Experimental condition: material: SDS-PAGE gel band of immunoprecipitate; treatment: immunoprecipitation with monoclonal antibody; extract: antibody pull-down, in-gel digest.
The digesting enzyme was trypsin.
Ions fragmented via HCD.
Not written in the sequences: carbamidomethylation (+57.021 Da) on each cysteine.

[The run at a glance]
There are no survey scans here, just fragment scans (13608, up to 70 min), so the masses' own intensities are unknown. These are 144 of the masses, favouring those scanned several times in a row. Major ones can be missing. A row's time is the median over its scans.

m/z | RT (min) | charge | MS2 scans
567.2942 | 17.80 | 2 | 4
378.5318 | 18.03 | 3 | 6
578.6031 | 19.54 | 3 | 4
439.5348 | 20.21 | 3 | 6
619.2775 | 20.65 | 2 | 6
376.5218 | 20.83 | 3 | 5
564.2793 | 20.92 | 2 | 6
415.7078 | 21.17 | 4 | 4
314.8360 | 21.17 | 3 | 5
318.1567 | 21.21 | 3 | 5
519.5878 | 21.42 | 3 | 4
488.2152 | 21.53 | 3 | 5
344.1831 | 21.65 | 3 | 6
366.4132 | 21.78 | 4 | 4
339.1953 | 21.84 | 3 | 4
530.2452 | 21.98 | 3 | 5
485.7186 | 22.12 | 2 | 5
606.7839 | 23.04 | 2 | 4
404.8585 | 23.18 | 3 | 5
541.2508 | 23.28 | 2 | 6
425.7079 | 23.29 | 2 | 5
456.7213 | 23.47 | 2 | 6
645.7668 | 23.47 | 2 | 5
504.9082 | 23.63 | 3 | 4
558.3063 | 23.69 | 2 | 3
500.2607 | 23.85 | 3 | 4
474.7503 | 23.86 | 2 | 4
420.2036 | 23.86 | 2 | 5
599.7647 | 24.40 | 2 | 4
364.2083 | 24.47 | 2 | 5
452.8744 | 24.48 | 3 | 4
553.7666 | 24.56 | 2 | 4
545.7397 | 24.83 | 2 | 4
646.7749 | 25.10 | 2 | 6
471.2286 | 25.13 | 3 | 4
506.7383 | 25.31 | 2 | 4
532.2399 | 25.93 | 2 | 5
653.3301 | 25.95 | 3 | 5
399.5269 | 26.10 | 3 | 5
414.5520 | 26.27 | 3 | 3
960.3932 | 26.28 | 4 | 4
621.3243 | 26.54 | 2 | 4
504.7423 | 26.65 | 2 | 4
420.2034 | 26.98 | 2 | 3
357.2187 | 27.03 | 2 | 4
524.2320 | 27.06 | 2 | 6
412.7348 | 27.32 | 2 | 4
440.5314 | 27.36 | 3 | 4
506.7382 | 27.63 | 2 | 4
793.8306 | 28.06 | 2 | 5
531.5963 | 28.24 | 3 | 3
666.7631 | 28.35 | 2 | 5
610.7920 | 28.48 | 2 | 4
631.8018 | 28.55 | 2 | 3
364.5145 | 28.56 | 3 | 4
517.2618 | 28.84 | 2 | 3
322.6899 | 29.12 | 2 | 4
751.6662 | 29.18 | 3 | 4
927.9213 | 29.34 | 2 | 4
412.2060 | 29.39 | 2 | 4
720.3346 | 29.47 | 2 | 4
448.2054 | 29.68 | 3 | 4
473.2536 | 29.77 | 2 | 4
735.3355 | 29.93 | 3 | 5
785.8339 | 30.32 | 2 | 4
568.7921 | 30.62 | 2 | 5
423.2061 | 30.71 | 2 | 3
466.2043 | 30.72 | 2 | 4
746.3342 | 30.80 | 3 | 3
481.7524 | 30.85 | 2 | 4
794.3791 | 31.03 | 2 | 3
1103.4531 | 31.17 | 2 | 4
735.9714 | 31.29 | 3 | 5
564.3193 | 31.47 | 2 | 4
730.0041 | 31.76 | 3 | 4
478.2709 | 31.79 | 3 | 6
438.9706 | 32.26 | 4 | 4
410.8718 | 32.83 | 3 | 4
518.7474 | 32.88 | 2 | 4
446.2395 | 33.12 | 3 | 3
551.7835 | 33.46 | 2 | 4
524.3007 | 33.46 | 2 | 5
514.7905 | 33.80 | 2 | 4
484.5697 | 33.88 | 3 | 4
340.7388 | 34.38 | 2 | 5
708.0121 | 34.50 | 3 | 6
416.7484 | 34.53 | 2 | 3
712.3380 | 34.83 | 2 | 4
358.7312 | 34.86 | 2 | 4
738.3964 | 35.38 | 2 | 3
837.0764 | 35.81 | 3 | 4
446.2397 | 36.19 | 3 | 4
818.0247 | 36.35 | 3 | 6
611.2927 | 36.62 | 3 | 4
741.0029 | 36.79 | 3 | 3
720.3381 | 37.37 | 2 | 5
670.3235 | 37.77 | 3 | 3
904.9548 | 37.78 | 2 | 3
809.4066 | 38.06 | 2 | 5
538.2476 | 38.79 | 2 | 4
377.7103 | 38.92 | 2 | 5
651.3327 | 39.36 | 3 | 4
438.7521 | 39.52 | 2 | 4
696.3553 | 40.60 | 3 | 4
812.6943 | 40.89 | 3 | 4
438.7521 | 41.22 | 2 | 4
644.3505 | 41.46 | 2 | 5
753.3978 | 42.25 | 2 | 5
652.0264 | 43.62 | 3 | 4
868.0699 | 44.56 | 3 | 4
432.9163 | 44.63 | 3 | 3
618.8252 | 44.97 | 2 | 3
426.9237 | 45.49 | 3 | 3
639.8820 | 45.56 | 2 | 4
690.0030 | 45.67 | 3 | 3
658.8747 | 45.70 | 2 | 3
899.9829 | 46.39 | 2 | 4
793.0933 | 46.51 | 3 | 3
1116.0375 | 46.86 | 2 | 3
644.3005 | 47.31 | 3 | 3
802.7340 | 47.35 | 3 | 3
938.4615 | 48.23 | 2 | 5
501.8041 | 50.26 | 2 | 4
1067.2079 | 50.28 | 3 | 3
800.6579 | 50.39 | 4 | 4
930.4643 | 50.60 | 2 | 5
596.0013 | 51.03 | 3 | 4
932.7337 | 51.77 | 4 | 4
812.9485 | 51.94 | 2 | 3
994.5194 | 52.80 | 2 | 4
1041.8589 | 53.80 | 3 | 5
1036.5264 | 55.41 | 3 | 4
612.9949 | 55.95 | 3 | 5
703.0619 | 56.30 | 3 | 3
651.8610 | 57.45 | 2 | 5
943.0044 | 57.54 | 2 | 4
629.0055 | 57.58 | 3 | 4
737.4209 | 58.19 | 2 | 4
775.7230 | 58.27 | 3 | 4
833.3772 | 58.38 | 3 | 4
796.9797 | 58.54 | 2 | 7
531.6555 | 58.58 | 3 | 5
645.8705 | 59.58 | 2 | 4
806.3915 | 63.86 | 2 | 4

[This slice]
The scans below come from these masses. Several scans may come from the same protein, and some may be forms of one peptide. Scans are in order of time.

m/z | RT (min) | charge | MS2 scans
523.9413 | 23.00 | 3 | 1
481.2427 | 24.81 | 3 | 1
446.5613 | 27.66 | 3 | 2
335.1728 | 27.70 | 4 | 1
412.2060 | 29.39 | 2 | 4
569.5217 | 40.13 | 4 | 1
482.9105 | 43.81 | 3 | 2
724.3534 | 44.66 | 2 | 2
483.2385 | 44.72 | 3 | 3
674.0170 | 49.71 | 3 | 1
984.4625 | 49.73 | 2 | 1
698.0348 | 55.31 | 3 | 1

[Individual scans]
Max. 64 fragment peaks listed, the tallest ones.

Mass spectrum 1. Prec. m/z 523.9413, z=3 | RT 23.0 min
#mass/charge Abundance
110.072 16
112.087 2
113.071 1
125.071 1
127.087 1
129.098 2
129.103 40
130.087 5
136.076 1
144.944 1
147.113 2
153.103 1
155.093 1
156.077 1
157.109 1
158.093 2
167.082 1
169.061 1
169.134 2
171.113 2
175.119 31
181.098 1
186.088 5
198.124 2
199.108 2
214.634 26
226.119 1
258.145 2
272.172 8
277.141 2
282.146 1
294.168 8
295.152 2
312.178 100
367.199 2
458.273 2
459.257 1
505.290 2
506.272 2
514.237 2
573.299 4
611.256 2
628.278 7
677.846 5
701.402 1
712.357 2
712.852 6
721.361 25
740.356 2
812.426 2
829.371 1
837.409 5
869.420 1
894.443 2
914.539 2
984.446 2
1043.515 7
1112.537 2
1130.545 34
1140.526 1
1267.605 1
Suggested sequence: KSTLRDQINSDHR (0.99)
Protein: Splicing factor 3A subunit 3 (SF3A3, Q12874, Homo sapiens)
Interpreted peaks: {"y2": 312.18, "y1": 175.12, "y12^2": 721.36, "imm(H)": 110.07, "y2-H2O": 294.17, "y5": 628.28, "y12-NH3^2": 712.85, "y11^2": 677.85, "y2-NH3": 295.15, "y8": 984.45, "y4": 514.24, "y1-NH3": 158.09, "internal STLR": 458.27, "imm(R-NH3)": 112.09, "b2-NH3": 199.11, "b7-NH3": 812.43, "y5-NH3": 611.26, "b2-H2O": 198.12, "y12-H2O^2": 712.36, "y1-H2O": 157.11, "y7": 869.42, "b6": 701.40}

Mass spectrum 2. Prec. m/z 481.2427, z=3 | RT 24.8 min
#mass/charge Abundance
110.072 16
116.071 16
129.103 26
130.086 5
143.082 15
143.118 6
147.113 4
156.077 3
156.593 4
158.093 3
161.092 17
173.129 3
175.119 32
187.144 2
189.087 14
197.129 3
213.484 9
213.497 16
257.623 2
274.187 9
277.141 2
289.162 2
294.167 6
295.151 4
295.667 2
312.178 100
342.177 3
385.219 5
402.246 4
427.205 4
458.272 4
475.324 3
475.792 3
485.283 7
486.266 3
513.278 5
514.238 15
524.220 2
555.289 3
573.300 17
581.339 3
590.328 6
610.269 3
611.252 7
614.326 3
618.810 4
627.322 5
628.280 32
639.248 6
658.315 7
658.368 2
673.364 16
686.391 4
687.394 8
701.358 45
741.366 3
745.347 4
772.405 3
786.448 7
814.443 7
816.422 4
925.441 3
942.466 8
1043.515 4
Against scan 1, the neutral mass is about 128.10 Da lighter. The peaks in common include that scan's y1, y2, y4 and y5. Moved by the same mass: that scan's b6 to 573.30 (b5 here).
Suggested sequence: STLRDQINSDHR (0.99)
Protein: Splicing factor 3A subunit 3 (SF3A3, Q12874, Homo sapiens)
Interpreted peaks: {"y2": 312.18, "b6": 701.36, "y5": 628.28, "y1": 175.12, "b5": 573.30, "a2": 161.09, "a6": 673.36, "imm(H)": 110.07, "y4": 514.24, "b2": 189.09, "b7": 814.44, "a7": 786.45, "y5-NH3": 611.25, "y2-H2O": 294.17, "internal LRD": 385.22, "y10^2": 627.32, "internal LRDQ": 513.28, "y3": 427.21, "y2-NH3": 295.15, "y10-NH3^2": 618.81, "b4": 458.27, "y2^2": 156.59, "y5-H2O": 610.27, "b6-H2O^2": 342.18, "y6": 741.37, "b5-H2O": 555.29, "y1-NH3": 158.09, "internal TLRD": 486.27, "y4^2": 257.62}

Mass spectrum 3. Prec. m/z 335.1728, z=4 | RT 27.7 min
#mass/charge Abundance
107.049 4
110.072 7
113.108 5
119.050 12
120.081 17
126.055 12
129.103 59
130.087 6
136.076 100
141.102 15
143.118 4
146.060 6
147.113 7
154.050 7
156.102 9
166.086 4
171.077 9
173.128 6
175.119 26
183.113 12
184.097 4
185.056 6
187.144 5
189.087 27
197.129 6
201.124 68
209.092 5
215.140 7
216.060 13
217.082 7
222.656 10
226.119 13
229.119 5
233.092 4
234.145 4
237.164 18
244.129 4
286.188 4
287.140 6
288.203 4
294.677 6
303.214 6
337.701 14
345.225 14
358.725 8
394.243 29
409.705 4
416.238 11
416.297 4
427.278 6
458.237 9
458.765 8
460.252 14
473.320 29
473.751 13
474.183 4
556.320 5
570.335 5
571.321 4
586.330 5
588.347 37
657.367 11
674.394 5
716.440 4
Suggested sequence: DLYDDKDGLRK (0.99)
Protein: Splicing factor 3A subunit 3 (SF3A3, Q12874, Homo sapiens)
Interpreted peaks: {"imm(Y)": 136.08, "a2": 201.12, "y1-H2O": 129.10, "y5": 588.35, "y4": 473.32, "y4^2": 237.16, "y8^2": 473.75, "y7^2": 416.24, "y6^2": 358.73, "y1": 147.11, "y2": 303.21, "y5^2": 294.68, "y1-NH3": 130.09, "y5-H2O": 570.34, "b2": 229.12, "internal DDKD": 474.18, "internal DK": 244.13, "y6": 716.44, "y2-NH3": 286.19, "y5-NH3": 571.32, "y3": 416.30}

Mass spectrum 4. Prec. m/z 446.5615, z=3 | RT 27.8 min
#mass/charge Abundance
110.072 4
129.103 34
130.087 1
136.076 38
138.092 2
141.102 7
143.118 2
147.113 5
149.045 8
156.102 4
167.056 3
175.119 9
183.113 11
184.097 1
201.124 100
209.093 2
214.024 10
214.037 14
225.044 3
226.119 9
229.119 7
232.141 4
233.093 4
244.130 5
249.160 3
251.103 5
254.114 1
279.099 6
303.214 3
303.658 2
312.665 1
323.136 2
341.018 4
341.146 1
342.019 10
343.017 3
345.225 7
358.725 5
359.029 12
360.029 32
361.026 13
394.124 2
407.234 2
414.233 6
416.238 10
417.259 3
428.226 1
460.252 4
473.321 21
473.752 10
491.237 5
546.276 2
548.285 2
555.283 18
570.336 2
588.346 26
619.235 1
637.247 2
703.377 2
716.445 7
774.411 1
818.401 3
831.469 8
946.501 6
The same neutral mass as scan 3, in a different charge state and at about the same time. Shared peaks include that scan's y1, y2, y4, y5, y6, y6^2, y7^2 and y8^2.
Suggested sequence: DLYDDKDGLRK (0.99)
Protein: Splicing factor 3A subunit 3 (SF3A3, Q12874, Homo sapiens)
Interpreted peaks: {"a2": 201.12, "imm(Y)": 136.08, "y1-H2O": 129.10, "y5": 588.35, "y4": 473.32, "y9^2": 555.28, "y8^2": 473.75, "y7^2": 416.24, "y7": 831.47, "b2": 229.12, "y6": 716.45, "internal YD": 279.10, "y8": 946.50, "internal KDGL": 414.23, "y6^2": 358.73, "internal DK": 244.13, "y1": 147.11, "internal YD-CO": 251.10, "y2": 303.21, "internal YDD": 394.12, "y5-H2O": 570.34, "y7-H2O^2": 407.23, "y9-H2O^2": 546.28, "y1-NH3": 130.09}

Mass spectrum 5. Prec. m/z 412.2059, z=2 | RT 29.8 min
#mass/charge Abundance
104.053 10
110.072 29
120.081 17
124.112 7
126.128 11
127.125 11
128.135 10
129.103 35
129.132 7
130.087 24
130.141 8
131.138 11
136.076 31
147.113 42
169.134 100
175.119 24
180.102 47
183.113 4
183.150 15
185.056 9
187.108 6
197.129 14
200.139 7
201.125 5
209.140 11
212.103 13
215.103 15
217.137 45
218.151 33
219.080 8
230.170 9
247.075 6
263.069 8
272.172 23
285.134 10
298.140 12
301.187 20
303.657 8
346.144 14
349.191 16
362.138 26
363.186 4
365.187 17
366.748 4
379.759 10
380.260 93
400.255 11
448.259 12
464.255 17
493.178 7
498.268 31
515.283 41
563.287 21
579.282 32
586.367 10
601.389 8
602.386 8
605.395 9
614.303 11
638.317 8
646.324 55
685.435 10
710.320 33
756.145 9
Suggested sequence: LMDVM(ox)AK (0.75); else LM(ox)DVMAK (0.25)
Protein: Splicing factor 3A subunit 3 (SF3A3, Q12874, Homo sapiens)
Interpreted peaks under the best match: {"y6-CH4SO": 646.32, "a2": 217.14, "y1": 147.11, "y5-CH4SO": 515.28, "y1-H2O": 129.10, "y6": 710.32, "y2": 218.15, "y5": 579.28, "internal DVM(ox)": 362.14, "y1-NH3": 130.09, "y3-CH4SO": 301.19, "y3": 365.19, "y4": 464.26, "internal MDV": 346.14, "y4-CH4SO": 400.26, "imm(M)": 104.05, "y2-H2O": 200.14, "internal MDVM(ox)": 493.18, "y2-NH3": 201.13}

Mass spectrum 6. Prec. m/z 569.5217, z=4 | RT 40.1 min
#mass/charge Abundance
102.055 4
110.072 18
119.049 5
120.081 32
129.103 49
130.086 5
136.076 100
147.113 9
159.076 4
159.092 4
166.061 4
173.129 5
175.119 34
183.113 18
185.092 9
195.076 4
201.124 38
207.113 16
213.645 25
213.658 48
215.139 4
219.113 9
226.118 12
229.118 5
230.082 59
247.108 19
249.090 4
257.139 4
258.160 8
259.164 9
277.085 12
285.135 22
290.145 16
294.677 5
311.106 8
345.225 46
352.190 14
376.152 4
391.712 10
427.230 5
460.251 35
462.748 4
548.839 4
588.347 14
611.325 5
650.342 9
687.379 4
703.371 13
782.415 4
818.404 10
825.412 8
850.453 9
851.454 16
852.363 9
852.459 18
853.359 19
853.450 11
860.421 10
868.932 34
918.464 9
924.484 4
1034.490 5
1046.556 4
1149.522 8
Suggested sequence: YM(ox)EVSGNLRDLYDDKDGLR (0.99)
Protein: Splicing factor 3A subunit 3 (SF3A3, Q12874, Homo sapiens)
Interpreted peaks: {"imm(Y)": 136.08, "y3": 345.23, "y4": 460.25, "y15^2": 868.93, "y1": 175.12, "b2-CH4SO": 247.11, "y6^2": 352.19, "y5": 588.35, "y6": 703.37, "y7": 818.40, "y15-NH3^2": 860.42, "y16^2": 918.46, "b2": 311.11, "y14^2": 825.41, "y5^2": 294.68, "imm(E)": 102.06, "b3-CH4SO": 376.15}

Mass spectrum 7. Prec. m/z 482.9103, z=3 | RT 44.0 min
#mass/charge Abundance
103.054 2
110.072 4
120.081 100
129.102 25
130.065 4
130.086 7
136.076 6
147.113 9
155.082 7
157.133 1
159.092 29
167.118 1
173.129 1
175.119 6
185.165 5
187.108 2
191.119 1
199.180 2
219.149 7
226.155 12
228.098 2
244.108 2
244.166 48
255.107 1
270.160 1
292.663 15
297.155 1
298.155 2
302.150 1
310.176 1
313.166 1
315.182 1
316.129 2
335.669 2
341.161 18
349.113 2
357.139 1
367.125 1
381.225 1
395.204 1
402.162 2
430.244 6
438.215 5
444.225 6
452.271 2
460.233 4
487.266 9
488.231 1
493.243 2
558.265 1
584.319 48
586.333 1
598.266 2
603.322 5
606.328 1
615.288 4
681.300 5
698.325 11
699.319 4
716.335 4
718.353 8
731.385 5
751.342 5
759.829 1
Suggested sequence: KWENGTFPGWPK (0.99)
Protein: Splicing factor 3A subunit 3 (SF3A3, Q12874, Homo sapiens)
Interpreted peaks: {"imm(F)": 120.08, "y5": 584.32, "y2": 244.17, "imm(W)": 159.09, "y1-H2O": 129.10, "internal PGW": 341.16, "y5^2": 292.66, "y2-H2O": 226.16, "b6-H2O": 698.33, "y1": 147.11, "y4": 487.27, "internal PG": 155.08, "y1-NH3": 130.09, "y3": 430.24, "b3": 444.23, "internal PGWP": 438.22, "y6": 731.39, "b5": 615.29, "b6": 716.34, "internal WE": 316.13, "b2-NH3": 298.16, "y9-H2O^2": 493.24, "b5-NH3": 598.27, "internal GW": 244.11, "internal ENGT": 402.16, "internal FPG": 302.15, "b2": 315.18, "internal FPGW": 488.23, "b4": 558.27}

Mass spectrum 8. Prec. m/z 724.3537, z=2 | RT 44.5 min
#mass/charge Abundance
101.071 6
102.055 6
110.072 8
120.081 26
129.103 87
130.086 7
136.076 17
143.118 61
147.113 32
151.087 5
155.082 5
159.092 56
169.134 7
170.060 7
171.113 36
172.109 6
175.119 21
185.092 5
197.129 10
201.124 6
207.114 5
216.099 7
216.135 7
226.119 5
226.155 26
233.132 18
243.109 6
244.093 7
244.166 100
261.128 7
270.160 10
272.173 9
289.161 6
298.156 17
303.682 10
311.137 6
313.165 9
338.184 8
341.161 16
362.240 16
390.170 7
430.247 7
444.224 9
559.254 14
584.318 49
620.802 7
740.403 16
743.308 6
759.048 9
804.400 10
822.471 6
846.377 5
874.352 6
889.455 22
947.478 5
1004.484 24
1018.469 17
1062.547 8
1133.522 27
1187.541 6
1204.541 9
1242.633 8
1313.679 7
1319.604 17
Relative to scan 7, this peptide measures about 0.98 Da heavier. The peaks in common include scan 7's b3, y1, y2, y3 and y5. Moved by the same mass: scan 7's b4 to 559.25.
Suggested sequence: KWEN(deam)GTFPGWPK (0.99)
Protein: Splicing factor 3A subunit 3 (SF3A3, Q12874, Homo sapiens)
Interpreted peaks: {"y2": 244.17, "y1-H2O": 129.10, "imm(W)": 159.09, "y5": 584.32, "y1": 147.11, "y10": 1133.52, "y2-H2O": 226.16, "imm(F)": 120.08, "y9": 1004.48, "y8": 889.46, "b2-NH3": 298.16, "y11": 1319.60, "b9": 1018.47, "internal PGW": 341.16, "b4": 559.25, "b10": 1204.54, "b3": 444.22, "y3": 430.25, "y1-NH3": 130.09, "imm(E)": 102.06, "b7-H2O": 846.38, "internal PG": 155.08}

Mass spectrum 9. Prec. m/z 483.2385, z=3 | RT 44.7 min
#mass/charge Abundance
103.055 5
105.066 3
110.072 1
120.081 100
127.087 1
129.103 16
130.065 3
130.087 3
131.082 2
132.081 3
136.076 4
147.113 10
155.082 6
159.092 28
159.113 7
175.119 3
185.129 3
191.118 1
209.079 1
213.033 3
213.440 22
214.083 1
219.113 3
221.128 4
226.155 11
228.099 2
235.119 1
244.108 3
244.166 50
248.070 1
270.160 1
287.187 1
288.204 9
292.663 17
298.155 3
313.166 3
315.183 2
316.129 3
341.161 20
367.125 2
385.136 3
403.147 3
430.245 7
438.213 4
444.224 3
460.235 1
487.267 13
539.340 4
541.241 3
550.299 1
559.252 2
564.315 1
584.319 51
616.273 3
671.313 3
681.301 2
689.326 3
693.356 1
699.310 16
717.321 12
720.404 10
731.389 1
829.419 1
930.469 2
Same neutral mass as scan 8, at another charge and at about the same time. Recurring here: scan 8's b3, b4, y1, y2, y3 and y5.
Suggested sequence: KWEN(deam)GTFPGWPK (0.99)
Protein: Splicing factor 3A subunit 3 (SF3A3, Q12874, Homo sapiens)
Interpreted peaks: {"imm(F)": 120.08, "y5": 584.32, "y2": 244.17, "imm(W)": 159.09, "internal PGW": 341.16, "y5^2": 292.66, "y1-H2O": 129.10, "b6-H2O": 699.31, "y4": 487.27, "b6": 717.32, "y2-H2O": 226.16, "y1": 147.11, "y3": 430.25, "internal PG": 155.08, "internal PGWP": 438.21, "b5": 616.27, "b4-H2O": 541.24, "b3": 444.22, "b2-NH3": 298.16, "y1-NH3": 130.09, "a6": 689.33, "internal GW": 244.11, "internal EN(deam)GT": 403.15, "internal WE": 316.13, "b4": 559.25, "b2": 315.18, "a2": 287.19, "internal PG-CO": 127.09, "y6": 731.39}

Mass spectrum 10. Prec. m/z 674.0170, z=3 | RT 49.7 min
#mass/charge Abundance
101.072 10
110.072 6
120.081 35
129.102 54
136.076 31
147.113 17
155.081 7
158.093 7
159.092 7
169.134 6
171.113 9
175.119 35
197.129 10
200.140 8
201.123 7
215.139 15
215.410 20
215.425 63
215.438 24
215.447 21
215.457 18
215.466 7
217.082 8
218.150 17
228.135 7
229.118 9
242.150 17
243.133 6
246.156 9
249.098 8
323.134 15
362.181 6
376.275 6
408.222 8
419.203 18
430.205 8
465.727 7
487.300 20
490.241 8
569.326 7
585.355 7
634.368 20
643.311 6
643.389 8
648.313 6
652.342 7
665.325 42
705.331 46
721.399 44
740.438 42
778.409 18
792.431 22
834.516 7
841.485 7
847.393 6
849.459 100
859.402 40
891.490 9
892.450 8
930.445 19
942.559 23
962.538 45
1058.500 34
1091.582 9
Suggested sequence: (pyro)-QHLGATGGPGAQLGASFLQAR (0.99)
Protein: Ceroid-lipofuscinosis neuronal protein 6 (CLN6, Q9NWW5, Homo sapiens)
Interpreted peaks: {"y8": 849.46, "b8": 705.33, "y9": 962.54, "y6": 721.40, "b10": 859.40, "y1": 175.12, "imm(F)": 120.08, "b12": 1058.50, "y7": 792.43, "y5": 634.37, "y4": 487.30, "b11": 930.45, "b4": 419.20, "internal QL": 242.15, "imm(Q)": 101.07, "y2": 246.16, "internal LG": 171.11, "b5": 490.24, "b2": 249.10, "b10^2": 430.21, "b11^2": 465.73, "y1-NH3": 158.09, "internal GP": 155.08, "imm(H)": 110.07, "b3": 362.18, "b7": 648.31}

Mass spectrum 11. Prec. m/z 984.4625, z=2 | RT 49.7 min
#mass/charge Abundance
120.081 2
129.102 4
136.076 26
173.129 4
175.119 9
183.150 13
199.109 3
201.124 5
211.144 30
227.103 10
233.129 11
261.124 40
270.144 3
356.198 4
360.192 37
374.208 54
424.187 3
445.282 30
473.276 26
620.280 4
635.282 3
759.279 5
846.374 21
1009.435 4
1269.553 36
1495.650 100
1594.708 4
Suggested sequence: LPYVPEPYYPESGWDR (0.99)
Protein: Complex I assembly factor TIMMDC1, mitochondrial (TIMMDC1, Q9NPL8, Homo sapiens)
Interpreted peaks: {"y12": 1495.65, "b3": 374.21, "internal PY": 261.12, "internal PYV": 360.19, "y10": 1269.55, "a4": 445.28, "b2": 211.14, "b4": 473.28, "imm(Y)": 136.08, "y7": 846.37, "a2": 183.15, "internal PY-CO": 233.13, "internal PE": 227.10, "y1": 175.12, "b3-H2O": 356.20, "y8": 1009.44, "y13": 1594.71, "y5": 620.28, "internal PE-CO": 199.11, "y10^2": 635.28, "internal PYY": 424.19}

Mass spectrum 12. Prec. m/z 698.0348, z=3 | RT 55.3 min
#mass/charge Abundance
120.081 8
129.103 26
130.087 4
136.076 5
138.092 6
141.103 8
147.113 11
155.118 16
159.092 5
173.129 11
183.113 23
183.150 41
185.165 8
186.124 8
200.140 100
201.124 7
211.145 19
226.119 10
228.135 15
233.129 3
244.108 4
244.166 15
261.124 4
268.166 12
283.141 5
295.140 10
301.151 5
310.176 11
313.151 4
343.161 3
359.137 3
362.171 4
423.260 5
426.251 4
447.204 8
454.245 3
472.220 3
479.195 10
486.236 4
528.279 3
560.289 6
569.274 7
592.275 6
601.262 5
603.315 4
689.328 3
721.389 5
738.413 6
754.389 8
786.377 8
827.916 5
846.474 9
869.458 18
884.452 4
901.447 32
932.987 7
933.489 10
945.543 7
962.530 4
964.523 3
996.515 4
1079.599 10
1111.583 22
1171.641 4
Suggested sequence: NLPLGWDGKPIPYW(diox)LYK (0.75); else NLPLGW(diox)DGKPIPYWLYK (0.10); else something unlisted (0.15)
Protein: Splicing factor 3A subunit 3 (SF3A3, Q12874, Homo sapiens)
Interpreted peaks under the best match: {"a2": 200.14, "y6": 901.45, "y1-H2O": 129.10, "y8": 1111.58, "b2": 228.14, "internal PLG": 268.17, "y1": 147.11, "y2": 310.18, "internal PYW(diox)": 479.20, "y15^2 M+1": 933.49, "internal PLGWD": 569.27, "y15^2": 932.99, "internal IPYW(diox)": 592.28, "internal DGK": 301.15, "y3": 423.26, "imm(W)": 159.09, "imm(Y)": 136.08, "y13^2": 827.92, "y14^2": 884.45, "y1-NH3": 130.09, "internal PLGW": 454.25, "internal PIPYW(diox)": 689.33, "internal LGWD": 472.22, "internal GWD": 359.14}

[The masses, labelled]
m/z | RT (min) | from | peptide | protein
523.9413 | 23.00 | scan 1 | KSTLRDQINSDHR | SF3A3
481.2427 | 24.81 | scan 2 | STLRDQINSDHR | SF3A3
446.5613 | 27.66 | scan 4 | DLYDDKDGLRK | SF3A3
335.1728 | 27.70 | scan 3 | DLYDDKDGLRK | SF3A3
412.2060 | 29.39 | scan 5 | LMDVM(ox)AK (site uncertain) | SF3A3
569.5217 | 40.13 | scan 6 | YM(ox)EVSGNLRDLYDDKDGLR | SF3A3
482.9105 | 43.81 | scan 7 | KWENGTFPGWPK | SF3A3
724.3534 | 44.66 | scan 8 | KWEN(deam)GTFPGWPK | SF3A3
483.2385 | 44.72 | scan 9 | KWEN(deam)GTFPGWPK | SF3A3
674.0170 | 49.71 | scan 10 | (pyro)-QHLGATGGPGAQLGASFLQAR | CLN6
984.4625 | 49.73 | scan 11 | LPYVPEPYYPESGWDR | TIMMDC1
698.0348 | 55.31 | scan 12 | NLPLGWDGKPIPYW(diox)LYK (site uncertain) | SF3A3

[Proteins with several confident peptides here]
- Scans 1, 2, 3, 4, 5, 6, 7, 8, 9 and 12: 7 peptides of Splicing factor 3A subunit 3 (SF3A3, Q12874, Homo sapiens). These scans cover residues 18-24, 30-42, 50-69, 220-231 and 382-398 of its 501 residues.